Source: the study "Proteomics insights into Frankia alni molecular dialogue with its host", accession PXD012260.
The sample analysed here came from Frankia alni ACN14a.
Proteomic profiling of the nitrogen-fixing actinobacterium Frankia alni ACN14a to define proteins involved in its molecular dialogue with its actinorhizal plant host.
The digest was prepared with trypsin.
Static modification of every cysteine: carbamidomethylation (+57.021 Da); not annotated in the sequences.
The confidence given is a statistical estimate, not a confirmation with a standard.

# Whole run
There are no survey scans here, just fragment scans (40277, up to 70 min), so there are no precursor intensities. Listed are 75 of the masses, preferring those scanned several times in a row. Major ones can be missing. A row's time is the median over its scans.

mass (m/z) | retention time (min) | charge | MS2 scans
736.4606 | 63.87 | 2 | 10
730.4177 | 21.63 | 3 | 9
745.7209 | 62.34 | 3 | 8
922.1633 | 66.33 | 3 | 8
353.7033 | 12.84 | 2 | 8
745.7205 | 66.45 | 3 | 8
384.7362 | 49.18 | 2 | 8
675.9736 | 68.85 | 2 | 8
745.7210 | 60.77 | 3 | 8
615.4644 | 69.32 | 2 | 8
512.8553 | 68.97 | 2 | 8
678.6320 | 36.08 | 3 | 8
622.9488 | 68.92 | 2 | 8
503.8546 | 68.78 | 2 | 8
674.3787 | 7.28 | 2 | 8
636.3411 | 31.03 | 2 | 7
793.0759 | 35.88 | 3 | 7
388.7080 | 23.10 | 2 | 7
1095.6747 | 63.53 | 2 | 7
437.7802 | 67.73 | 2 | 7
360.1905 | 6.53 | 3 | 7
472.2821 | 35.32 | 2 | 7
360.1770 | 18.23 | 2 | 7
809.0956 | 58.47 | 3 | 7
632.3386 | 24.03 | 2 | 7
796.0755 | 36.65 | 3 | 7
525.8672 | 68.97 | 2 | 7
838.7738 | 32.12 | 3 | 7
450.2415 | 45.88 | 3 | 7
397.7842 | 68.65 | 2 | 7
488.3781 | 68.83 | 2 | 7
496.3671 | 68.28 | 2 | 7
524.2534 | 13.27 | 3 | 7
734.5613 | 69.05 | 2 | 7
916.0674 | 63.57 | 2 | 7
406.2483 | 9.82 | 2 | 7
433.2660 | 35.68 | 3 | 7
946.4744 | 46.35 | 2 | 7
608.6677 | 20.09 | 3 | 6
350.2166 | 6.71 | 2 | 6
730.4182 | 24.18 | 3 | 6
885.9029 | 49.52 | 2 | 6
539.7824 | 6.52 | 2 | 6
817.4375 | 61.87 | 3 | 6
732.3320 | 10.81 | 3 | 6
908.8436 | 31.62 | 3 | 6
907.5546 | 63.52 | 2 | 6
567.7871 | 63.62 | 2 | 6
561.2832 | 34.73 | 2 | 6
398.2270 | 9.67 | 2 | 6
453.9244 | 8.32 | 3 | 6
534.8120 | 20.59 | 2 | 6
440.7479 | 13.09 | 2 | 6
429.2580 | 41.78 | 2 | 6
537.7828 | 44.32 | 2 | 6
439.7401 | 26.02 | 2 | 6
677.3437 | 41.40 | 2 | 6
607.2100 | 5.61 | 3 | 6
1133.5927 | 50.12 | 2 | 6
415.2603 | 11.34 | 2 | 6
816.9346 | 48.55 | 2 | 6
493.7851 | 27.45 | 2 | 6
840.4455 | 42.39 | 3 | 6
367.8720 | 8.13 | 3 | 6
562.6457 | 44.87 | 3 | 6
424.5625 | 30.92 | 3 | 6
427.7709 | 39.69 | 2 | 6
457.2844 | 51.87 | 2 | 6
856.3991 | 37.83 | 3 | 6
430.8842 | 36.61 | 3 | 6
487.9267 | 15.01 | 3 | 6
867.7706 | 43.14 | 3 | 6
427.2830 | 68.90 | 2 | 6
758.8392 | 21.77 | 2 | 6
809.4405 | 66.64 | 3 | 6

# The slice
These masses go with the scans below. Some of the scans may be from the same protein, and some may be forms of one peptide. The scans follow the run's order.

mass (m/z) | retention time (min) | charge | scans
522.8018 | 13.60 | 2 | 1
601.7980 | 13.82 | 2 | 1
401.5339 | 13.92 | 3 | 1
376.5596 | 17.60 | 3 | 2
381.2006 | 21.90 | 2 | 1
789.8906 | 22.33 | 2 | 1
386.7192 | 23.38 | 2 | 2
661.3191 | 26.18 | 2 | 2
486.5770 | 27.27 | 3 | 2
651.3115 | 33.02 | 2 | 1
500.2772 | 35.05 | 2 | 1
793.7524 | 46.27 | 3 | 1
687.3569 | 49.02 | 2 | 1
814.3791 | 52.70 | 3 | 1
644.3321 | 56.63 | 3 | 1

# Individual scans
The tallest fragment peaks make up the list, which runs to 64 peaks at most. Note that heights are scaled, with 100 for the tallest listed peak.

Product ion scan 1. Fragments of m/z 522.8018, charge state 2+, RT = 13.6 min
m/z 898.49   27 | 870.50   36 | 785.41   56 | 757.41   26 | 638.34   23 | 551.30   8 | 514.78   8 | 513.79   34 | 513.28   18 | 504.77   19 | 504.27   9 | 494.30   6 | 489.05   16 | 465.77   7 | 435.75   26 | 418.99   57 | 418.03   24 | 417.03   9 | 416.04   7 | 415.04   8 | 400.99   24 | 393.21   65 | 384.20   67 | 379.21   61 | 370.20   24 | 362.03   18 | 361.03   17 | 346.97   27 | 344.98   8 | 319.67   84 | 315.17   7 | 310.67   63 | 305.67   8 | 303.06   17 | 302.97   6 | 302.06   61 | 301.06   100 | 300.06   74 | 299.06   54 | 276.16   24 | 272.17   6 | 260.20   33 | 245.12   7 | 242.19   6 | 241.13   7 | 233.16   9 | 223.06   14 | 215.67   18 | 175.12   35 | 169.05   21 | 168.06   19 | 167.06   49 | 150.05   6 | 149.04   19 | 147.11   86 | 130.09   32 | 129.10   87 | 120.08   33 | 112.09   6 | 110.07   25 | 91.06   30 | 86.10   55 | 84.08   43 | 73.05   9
Putative peptide: TRVGHSFIK
Confidence: good, 95%
Assigned peaks: 147.11 y1, 260.20 y2, 494.30 y4, 551.30 b5, 276.16 b5++, 638.34 b6, 319.67 b6++, 785.41 b7, 393.21 b7++, 898.49 b8, 129.10 y1-H2O, 130.09 y1-NH3, 242.19 y2-H2O, 241.13 b2-NH3, 310.67 b6-H2O++, 384.20 b7-H2O++, 757.41 a7, 870.50 a8, 84.08 Imm-K-NH3, 86.10 Imm-L/I, 110.07 Imm-H, 112.09 Imm-R-NH3, 120.08 Imm-F

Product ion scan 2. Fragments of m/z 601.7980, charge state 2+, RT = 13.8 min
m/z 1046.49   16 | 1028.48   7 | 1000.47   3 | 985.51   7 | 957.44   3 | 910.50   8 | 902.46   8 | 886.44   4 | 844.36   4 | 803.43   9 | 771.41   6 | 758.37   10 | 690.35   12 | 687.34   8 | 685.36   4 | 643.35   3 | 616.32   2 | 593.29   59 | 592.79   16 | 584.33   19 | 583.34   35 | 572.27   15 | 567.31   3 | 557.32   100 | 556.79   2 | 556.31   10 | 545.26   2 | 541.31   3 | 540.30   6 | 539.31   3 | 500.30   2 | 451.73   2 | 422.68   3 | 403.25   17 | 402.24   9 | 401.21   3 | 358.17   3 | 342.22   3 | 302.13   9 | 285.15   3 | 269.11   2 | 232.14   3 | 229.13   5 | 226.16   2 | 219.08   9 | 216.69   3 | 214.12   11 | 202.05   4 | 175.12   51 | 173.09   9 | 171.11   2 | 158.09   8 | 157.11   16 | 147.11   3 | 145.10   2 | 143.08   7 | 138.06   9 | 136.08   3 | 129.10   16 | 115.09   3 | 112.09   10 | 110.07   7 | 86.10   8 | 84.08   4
Putative peptide: RPACGACALAR
Confidence: good, 90%
Assigned peaks: 175.12 y1, 1046.49 y10, 844.36 b8, 422.68 b8++, 957.44 b9, 1028.48 b10, 157.11 y1-H2O, 158.09 y1-NH3, 229.13 y2-NH3, 342.22 y3-NH3, 592.79 prec-H2O++, 593.29 prec-NH3++, 86.10 Imm-L/I, 112.09 Imm-R-NH3
Apparently also in the isolation window: TAEVLGSGEKGR/2 at m/z 602.32, with 173.09 b2, 232.14 y2, 302.13 b3, 401.21 b4, 690.35 y7, 803.43 y8

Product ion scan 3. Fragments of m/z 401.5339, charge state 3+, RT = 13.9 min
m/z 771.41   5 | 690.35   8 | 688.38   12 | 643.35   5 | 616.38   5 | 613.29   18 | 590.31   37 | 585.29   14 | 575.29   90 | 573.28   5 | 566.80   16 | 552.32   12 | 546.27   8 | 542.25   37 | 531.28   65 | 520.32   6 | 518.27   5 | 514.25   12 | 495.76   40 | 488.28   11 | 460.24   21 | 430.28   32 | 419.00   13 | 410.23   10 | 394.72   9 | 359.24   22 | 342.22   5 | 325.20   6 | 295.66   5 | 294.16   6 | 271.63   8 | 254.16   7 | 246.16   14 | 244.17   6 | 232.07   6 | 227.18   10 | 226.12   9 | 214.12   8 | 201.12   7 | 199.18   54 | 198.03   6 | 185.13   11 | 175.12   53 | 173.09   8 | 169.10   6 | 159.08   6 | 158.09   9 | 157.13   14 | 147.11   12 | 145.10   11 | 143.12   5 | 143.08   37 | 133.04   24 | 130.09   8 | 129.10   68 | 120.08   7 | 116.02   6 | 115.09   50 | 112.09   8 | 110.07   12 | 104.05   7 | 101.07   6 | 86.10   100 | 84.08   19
Putative peptide: RPACGACALAR
Confidence: firm, 99%
Assigned peaks: 175.12 y1, 246.16 y2, 359.24 y3, 430.28 y4, 590.31 y5, 295.66 y5++, 254.16 b2, 325.20 b3, 542.25 b5, 271.63 b5++, 613.29 b6, 158.09 y1-NH3, 573.28 y5-NH3, 585.29 a6, 86.10 Imm-L/I, 112.09 Imm-R-NH3, 133.04 Imm-C(cam)

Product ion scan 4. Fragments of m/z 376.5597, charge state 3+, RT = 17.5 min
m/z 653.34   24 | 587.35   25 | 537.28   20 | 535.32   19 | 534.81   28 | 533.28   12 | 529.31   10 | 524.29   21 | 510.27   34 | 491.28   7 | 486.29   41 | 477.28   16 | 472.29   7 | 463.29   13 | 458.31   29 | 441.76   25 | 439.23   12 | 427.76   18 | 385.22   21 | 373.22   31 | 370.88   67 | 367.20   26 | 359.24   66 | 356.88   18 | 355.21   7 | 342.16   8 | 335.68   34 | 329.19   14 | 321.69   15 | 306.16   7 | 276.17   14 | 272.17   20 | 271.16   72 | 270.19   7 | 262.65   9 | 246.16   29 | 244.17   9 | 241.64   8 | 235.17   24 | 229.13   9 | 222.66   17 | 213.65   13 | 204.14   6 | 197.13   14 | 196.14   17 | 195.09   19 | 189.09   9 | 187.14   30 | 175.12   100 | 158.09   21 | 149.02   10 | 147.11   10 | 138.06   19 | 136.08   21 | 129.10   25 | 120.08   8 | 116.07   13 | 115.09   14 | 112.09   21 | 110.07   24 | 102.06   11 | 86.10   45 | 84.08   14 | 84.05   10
Putative peptide: RLRDEVLAR
Confidence: firm, 99%
Assigned peaks: 175.12 y1, 246.16 y2, 359.24 y3, 458.31 y4, 587.35 y5, 486.29 y8++, 270.19 b2, 213.65 b3++, 271.16 b4++, 335.68 b5++, 385.22 b6++, 441.76 b7++, 477.28 b8++, 158.09 y1-NH3, 229.13 y2-NH3, 524.29 b4-NH3, 262.65 b4-NH3++, 653.34 b5-NH3, 370.88 prec-NH3+++, 84.05 Imm-E-H2O, 86.10 Imm-L/I, 102.06 Imm-E, 112.09 Imm-R-NH3
Apparently also in the isolation window: GHFATSGVTPR/3 at m/z 377.20, with 195.09 b2, 272.17 y2, 342.16 b3, 373.22 y3, 472.29 y4, 529.31 y5

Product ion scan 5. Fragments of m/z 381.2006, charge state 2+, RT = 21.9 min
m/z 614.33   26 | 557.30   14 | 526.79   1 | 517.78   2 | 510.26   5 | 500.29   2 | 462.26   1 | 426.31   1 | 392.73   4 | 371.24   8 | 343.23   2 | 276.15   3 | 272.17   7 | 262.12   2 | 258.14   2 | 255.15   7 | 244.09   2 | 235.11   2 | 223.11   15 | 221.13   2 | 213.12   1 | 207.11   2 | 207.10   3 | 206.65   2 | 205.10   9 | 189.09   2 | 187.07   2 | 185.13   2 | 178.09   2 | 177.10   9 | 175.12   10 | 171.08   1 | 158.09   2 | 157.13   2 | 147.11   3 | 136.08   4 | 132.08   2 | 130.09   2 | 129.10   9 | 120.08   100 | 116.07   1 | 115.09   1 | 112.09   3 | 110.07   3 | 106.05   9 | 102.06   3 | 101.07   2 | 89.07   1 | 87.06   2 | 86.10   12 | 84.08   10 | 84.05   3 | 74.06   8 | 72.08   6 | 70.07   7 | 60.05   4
Putative peptide: FGGEVPR
Confidence: firm, 99%
Assigned peaks: 175.12 y1, 272.17 y2, 371.24 y3, 500.29 y4, 557.30 y5, 614.33 y6, 205.10 b2, 262.12 b3, 158.09 y1-NH3, 255.15 y2-NH3, 177.10 a2, 187.07 int. GE, 244.09 int. GGE, 70.07 Imm-P, 72.08 Imm-V, 84.05 Imm-E-H2O, 102.06 Imm-E, 112.09 Imm-R-NH3, 120.08 Imm-F

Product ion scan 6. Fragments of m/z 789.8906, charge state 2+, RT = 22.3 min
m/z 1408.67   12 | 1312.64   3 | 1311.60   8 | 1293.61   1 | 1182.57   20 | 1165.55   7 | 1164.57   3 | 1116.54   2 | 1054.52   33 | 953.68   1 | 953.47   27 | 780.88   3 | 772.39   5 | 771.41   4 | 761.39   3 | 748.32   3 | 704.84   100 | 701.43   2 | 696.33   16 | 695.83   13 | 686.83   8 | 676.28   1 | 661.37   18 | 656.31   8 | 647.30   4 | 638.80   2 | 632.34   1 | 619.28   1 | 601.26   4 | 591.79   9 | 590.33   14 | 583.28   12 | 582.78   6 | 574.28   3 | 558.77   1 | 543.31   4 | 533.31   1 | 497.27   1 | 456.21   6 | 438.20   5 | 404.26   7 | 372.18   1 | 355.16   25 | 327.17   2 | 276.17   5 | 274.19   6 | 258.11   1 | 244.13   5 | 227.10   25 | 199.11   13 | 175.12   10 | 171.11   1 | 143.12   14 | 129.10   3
Putative peptide: GLPEQTYEAGEKTR
Confidence: firm, 99%
Assigned peaks: 175.12 y1, 276.17 y2, 404.26 y3, 533.31 y4, 590.33 y5, 661.37 y6, 953.47 y8, 1054.52 y9, 1182.57 y10, 591.79 y10++, 656.31 y11++, 1408.67 y12, 704.84 y12++, 761.39 y13++, 171.11 b2, 772.39 y7-H2O, 1164.57 y10-H2O, 1165.55 y10-NH3, 582.78 y10-H2O++, 583.28 y10-NH3++, 1293.61 y11-H2O, 647.30 y11-H2O++, 695.83 y12-H2O++, 696.33 y12-NH3++, 143.12 a2, 780.88 prec-H2O++, 199.11 int. PE-CO, 227.10 int. PE, 258.11 int. EQ, 355.16 int. PEQ, 456.21 int. PEQT, 748.32 int. PEQTYE

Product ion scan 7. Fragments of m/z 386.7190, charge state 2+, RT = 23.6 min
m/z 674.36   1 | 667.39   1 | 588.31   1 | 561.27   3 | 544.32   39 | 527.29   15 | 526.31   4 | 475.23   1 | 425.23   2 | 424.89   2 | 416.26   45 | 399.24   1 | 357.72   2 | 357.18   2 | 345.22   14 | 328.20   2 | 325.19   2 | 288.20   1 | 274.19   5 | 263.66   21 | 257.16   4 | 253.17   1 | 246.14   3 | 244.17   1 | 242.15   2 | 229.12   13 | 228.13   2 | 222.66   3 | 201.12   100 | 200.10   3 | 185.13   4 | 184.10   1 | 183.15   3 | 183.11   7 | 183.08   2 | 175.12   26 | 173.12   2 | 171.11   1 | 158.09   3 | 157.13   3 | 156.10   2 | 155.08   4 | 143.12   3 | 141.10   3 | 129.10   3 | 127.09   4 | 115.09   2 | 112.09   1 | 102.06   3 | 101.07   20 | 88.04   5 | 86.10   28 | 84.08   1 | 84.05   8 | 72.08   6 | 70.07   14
Putative peptide: DLQAAVR
Confidence: firm, 99%
Assigned peaks: 175.12 y1, 274.19 y2, 345.22 y3, 416.26 y4, 544.32 y5, 229.12 b2, 357.18 b3, 158.09 y1-NH3, 257.16 y2-NH3, 328.20 y3-NH3, 399.24 y4-NH3, 527.29 y5-NH3, 88.04 a1, 201.12 a2, 143.12 int. AV-CO, 171.11 int. AV, 200.10 int. QA, 242.15 int. LQ, 72.08 Imm-V, 84.05 Imm-Q-NH3, 86.10 Imm-L/I, 101.07 Imm-Q, 112.09 Imm-R-NH3

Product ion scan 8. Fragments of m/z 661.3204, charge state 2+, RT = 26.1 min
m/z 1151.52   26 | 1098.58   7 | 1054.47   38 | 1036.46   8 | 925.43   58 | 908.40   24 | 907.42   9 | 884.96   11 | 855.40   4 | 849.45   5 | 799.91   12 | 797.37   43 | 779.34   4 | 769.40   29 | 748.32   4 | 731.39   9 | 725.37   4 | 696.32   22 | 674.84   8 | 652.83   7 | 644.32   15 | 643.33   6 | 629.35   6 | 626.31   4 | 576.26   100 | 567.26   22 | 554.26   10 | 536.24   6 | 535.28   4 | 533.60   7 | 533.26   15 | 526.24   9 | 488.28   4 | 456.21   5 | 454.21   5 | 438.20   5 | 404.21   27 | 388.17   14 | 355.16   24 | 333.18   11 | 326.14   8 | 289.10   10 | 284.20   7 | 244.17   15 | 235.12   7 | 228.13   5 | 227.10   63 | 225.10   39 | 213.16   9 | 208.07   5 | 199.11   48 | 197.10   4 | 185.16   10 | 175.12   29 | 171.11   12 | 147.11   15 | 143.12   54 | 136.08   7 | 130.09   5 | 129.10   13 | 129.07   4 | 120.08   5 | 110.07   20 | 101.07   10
Against scan 6, this peptide measures about 257.14 Da lighter. Shared peaks include that scan's b2. Moved by the same mass: that scan's y5 to 333.18 (y3 here), y8 to 696.32 (y6 here), y9 to 797.37 (y7 here), y10 to 925.43 (y8 here), y12 to 1151.52 (y10 here).
Putative peptide: GLPEQTYEAGEK
Confidence: firm, 99%
Assigned peaks: 147.11 y1, 333.18 y3, 404.21 y4, 533.26 y5, 696.32 y6, 797.37 y7, 925.43 y8, 1054.47 y9, 1151.52 y10, 576.26 y10++, 171.11 b2, 129.10 y1-H2O, 130.09 y1-NH3, 907.42 y8-H2O, 908.40 y8-NH3, 454.21 y8-H2O++, 1036.46 y9-H2O, 567.26 y10-H2O++, 143.12 a2, 129.07 int. AG, 199.11 int. PE-CO, 227.10 int. PE, 355.16 int. PEQ, 456.21 int. PEQT, 748.32 int. PEQTYE, 101.07 Imm-Q, 136.08 Imm-Y

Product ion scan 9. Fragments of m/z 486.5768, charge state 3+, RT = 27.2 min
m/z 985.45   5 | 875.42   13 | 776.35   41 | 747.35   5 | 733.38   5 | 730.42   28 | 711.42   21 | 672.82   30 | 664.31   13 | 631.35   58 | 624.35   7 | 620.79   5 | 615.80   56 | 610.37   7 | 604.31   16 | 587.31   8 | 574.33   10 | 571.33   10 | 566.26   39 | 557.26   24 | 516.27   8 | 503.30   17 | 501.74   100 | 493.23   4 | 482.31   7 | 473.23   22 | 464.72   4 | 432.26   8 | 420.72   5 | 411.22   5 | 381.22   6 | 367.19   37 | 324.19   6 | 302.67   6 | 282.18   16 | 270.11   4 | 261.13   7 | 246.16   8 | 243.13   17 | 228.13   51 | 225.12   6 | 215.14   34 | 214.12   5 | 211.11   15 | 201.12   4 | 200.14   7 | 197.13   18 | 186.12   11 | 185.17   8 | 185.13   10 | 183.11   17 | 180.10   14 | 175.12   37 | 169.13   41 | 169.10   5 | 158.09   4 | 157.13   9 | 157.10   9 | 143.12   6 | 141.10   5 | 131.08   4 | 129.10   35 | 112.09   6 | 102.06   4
Putative peptide: LNVEGPDEAAMRR
Confidence: firm, 99%
Assigned peaks: 175.12 y1, 302.67 y5++, 733.38 y6, 367.19 y6++, 473.23 y8++, 501.74 y9++, 566.26 y10++, 615.80 y11++, 672.82 y12++, 228.13 b2, 158.09 y1-NH3, 516.27 y4-NH3, 587.31 y5-NH3, 464.72 y8-NH3++, 985.45 y9-NH3, 493.23 y9-NH3++, 557.26 y10-H2O++, 664.31 y12-NH3++, 211.11 b2-NH3, 200.14 a2, 186.12 int. NV-CO, 214.12 int. NV, 270.11 int. GPD, 102.06 Imm-E, 112.09 Imm-R-NH3
Apparently also in the isolation window: ELVGAATGVR/2 at m/z 486.78, with 243.13 b2, 432.26 y4, 503.30 y5, 574.33 y6, 631.35 y7, 730.42 y8

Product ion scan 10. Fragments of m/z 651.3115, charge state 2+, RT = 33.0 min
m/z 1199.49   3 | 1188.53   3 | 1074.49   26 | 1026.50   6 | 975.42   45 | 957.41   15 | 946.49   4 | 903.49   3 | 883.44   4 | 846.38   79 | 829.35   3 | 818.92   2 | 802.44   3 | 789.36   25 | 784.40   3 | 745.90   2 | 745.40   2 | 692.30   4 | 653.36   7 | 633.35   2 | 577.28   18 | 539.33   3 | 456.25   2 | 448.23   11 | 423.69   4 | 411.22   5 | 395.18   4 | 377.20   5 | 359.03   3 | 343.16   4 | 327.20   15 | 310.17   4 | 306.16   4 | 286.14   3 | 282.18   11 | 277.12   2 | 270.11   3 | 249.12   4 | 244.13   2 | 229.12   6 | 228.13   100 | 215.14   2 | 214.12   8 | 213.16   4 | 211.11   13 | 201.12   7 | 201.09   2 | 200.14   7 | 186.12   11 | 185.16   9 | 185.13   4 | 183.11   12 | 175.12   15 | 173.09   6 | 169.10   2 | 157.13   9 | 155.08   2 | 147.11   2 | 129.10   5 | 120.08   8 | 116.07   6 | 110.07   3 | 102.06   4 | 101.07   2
Against scan 9, the neutral mass is about 156.10 Da lighter. Shared peaks include scan 9's b2 and y1. Moved by the same mass, divided by the ion's charge: scan 9's y6 to 577.28 (y5 here), y8++ to 395.18 (y7++ here), y9++ to 423.69 (y8++ here).
Putative peptide: LNVEGPDEAAMR
Confidence: firm, 99%
Assigned peaks: 175.12 y1, 306.16 y2, 377.20 y3, 448.23 y4, 577.28 y5, 692.30 y6, 789.36 y7, 395.18 y7++, 846.38 y8, 423.69 y8++, 975.42 y9, 1074.49 y10, 1188.53 y11, 228.13 b2, 327.20 b3, 456.25 b4, 829.35 y8-NH3, 957.41 y9-H2O, 211.11 b2-NH3, 310.17 b3-NH3, 200.14 a2, 155.08 int. GP, 173.09 int. EA-CO, 186.12 int. NV-CO, 201.09 int. EA, 201.12 int. VE-CO, 214.12 int. NV, 229.12 int. VE, 270.11 int. GPD, 286.14 int. VEG, 343.16 int. NVE, 102.06 Imm-E

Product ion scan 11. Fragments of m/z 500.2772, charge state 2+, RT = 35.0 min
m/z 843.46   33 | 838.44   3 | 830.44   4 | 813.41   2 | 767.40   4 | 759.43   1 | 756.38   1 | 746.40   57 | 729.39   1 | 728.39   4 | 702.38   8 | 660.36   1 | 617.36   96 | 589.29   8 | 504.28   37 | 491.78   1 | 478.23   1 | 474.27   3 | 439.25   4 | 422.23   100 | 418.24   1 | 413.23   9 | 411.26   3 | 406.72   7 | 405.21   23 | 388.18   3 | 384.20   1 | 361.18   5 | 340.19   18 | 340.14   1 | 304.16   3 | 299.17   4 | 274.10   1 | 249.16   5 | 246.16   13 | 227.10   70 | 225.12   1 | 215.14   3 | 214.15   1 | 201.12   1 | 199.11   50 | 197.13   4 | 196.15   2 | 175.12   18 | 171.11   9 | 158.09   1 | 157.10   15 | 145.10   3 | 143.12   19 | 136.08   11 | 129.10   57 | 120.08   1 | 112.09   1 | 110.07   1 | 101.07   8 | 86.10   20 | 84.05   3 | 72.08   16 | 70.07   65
Putative peptide: GVPELVTER
Confidence: firm, 99%
Assigned peaks: 175.12 y1, 304.16 y2, 405.21 y3, 504.28 y4, 617.36 y5, 746.40 y6, 843.46 y7, 422.23 y7++, 157.10 b2, 158.09 y1-NH3, 388.18 y3-NH3, 728.39 y6-H2O, 413.23 y7-H2O++, 129.10 a2, 197.13 int. VP, 199.11 int. PE-CO, 201.12 int. VT, 227.10 int. PE, 340.19 int. PEL, 439.25 int. VPEL, 70.07 Imm-P, 72.08 Imm-V, 84.05 Imm-E-H2O, 86.10 Imm-L/I, 112.09 Imm-R-NH3

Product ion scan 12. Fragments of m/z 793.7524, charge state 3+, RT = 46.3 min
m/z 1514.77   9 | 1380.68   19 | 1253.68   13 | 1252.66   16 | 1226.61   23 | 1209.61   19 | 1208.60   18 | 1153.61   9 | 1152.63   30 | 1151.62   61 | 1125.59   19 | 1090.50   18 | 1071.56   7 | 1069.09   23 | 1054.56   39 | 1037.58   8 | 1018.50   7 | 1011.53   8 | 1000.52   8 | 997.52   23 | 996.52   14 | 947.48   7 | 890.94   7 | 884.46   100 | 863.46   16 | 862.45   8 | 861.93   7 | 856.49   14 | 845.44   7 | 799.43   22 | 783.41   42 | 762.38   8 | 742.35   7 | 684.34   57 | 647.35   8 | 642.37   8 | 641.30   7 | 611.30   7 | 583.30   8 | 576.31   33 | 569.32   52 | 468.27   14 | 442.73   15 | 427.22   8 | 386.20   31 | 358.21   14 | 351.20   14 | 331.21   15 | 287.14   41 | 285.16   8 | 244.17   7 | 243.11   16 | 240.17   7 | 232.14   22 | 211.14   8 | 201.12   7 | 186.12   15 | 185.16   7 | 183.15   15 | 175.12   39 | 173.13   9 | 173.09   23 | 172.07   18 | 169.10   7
Putative peptide: TANVVLGHAFDTPGITVDTHVGR at M+2
Confidence: firm, 99%
Assigned peaks: 175.12 y1, 232.14 y2, 331.21 y3, 468.27 y4, 569.32 y5, 285.16 y5++, 684.34 y6, 783.41 y7, 884.46 y8, 442.73 y8++, 997.52 y9, 1054.56 y10, 1151.62 y11, 576.31 y11++, 1252.66 y12, 1514.77 y14, 861.93 y16++, 996.52 y19++, 173.09 b2, 287.14 b3, 386.20 b4, 863.46 b9, 1125.59 b11, 1226.61 b12, 1380.68 b14, 1208.60 b12-H2O, 1209.61 b12-NH3, 358.21 a4, 173.13 int. TV-CO, 201.12 int. TV

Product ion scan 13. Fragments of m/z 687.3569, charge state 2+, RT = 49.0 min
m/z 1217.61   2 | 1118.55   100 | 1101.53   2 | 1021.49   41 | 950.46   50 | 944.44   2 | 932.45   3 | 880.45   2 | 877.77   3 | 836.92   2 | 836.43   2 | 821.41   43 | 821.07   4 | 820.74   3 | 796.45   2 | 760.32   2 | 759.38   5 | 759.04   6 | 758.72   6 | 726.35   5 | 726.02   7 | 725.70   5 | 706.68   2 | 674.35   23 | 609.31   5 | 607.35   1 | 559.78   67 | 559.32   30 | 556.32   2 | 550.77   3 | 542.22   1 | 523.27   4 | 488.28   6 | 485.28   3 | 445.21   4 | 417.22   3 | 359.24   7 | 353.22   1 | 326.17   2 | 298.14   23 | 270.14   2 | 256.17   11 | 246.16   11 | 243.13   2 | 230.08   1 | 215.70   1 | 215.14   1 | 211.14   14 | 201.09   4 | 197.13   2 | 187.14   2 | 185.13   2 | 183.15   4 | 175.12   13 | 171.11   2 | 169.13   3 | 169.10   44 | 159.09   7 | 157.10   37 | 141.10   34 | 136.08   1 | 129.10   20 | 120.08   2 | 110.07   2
Putative peptide: GVVPAEFDAEIAR
Confidence: firm, 99%
Assigned peaks: 175.12 y1, 246.16 y2, 359.24 y3, 488.28 y4, 559.32 y5, 674.35 y6, 821.41 y7, 950.46 y8, 1021.49 y9, 1118.55 y10, 559.78 y10++, 1217.61 y11, 609.31 y11++, 157.10 b2, 256.17 b3, 353.22 b4, 932.45 y8-H2O, 1101.53 y10-NH3, 550.77 y10-H2O++, 129.10 a2, 141.10 int. PA-CO, 169.10 int. PA, 169.13 int. VP-CO, 185.13 int. IA, 197.13 int. VP, 201.09 int. AE, 215.14 int. EI-CO, 243.13 int. EI, 298.14 int. PAE, 120.08 Imm-F

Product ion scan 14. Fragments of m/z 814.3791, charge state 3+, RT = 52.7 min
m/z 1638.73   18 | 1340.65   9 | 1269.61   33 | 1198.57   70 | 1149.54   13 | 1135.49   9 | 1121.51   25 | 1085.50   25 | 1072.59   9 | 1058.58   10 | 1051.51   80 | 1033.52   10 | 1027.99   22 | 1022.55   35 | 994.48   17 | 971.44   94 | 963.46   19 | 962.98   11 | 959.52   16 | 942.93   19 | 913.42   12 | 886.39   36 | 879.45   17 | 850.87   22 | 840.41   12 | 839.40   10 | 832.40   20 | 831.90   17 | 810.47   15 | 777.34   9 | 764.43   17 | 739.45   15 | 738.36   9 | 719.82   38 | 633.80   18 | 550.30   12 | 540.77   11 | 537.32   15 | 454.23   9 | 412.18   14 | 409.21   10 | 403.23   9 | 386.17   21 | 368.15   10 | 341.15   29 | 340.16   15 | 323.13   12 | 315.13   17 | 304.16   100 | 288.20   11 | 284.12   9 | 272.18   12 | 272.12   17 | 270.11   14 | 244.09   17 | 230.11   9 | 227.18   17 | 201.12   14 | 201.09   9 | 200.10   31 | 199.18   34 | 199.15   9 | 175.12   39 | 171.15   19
Putative peptide: AAGADIGLAFDGDADRCFVVDER at M+1
Confidence: firm, 99%
Assigned peaks: 175.12 y1, 304.16 y2, 540.77 y8++, 633.80 y10++, 719.82 y12++, 850.87 y14++, 886.39 y15++, 942.93 y16++, 971.44 y17++, 1027.99 y18++, 1085.50 y19++, 1149.54 y21++, 200.10 b3, 386.17 b5, 368.15 b5-H2O, 244.09 int. GAD, 315.13 int. AGAD

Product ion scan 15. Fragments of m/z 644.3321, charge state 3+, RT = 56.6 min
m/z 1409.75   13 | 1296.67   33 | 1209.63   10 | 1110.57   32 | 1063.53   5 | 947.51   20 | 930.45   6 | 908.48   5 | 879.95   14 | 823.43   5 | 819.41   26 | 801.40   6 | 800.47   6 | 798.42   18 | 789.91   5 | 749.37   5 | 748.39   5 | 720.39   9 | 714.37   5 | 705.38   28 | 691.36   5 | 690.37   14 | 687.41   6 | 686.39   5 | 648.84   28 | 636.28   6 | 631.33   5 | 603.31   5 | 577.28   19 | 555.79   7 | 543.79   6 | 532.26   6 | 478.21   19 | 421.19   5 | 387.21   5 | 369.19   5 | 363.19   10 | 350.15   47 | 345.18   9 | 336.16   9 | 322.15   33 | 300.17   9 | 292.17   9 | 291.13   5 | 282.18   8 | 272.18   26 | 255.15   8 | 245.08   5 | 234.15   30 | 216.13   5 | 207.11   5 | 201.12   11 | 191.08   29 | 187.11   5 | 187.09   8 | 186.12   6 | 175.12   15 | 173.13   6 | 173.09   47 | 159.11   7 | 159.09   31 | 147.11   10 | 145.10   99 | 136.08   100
Putative peptide: TAYWISVYKEIVDESK
Confidence: firm, 99%
Assigned peaks: 147.11 y1, 234.15 y2, 363.19 y3, 478.21 y4, 577.28 y5, 690.37 y6, 819.41 y7, 947.51 y8, 1110.57 y9, 555.79 y9++, 1209.63 y10, 1296.67 y11, 648.84 y11++, 1409.75 y12, 705.38 y12++, 798.42 y13++, 879.95 y14++, 173.09 b2, 336.16 b3, 216.13 y2-H2O, 345.18 y3-H2O, 801.40 y7-H2O, 789.91 y13-NH3++, 145.10 a2, 159.11 int. SV-CO, 173.13 int. IS-CO, 187.11 int. SV, 201.12 int. IS, 245.08 int. DE, 292.17 int. YK, 322.15 int. YW-CO, 350.15 int. YW, 136.08 Imm-Y, 159.09 Imm-W

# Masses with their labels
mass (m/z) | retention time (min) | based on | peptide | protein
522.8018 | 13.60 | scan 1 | TRVGHSFIK | manB
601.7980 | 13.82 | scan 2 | RPACGACALAR | nth
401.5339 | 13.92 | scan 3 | RPACGACALAR | nth
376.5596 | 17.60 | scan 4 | RLRDEVLAR | manB
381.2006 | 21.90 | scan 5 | FGGEVPR | nth
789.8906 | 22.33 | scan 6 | GLPEQTYEAGEKTR | DUF1330 domain-containing protein (Q0RQX9)
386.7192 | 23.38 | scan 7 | DLQAAVR | manB
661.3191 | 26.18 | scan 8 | GLPEQTYEAGEK | DUF1330 domain-containing protein (Q0RQX9)
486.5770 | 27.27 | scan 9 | LNVEGPDEAAMRR | manB
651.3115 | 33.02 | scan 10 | LNVEGPDEAAMR | manB
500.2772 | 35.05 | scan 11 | GVPELVTER | manB
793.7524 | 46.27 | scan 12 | TANVVLGHAFDTPGITVDTHVGR at M+2 | nth
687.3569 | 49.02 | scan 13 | GVVPAEFDAEIAR | manB
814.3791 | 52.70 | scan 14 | AAGADIGLAFDGDADRCFVVDER at M+1 | manB
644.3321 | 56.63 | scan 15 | TAYWISVYKEIVDESK | DUF1330 domain-containing protein (Q0RQX9)

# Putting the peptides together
- Scans 1, 4, 7, 9, 10, 11, 13 and 14: 8 peptides of Phosphohexose mutases (manB, Q0RR89). These scans cover residues 15-27, 221-250, 285-293, 300-308 and 425-445 of its 452 residues.
- Scans 2, 3, 5 and 12: 3 peptides of Endonuclease III (nth, Q0RBK3). These scans cover residues 127-133, 148-170 and 218-228 of its 258 residues.
- Scans 6, 8 and 15: 3 peptides of DUF1330 domain-containing protein (FRAAL1385, Q0RQX9). These scans cover residues 2-17 and 40-53 of its 95 residues.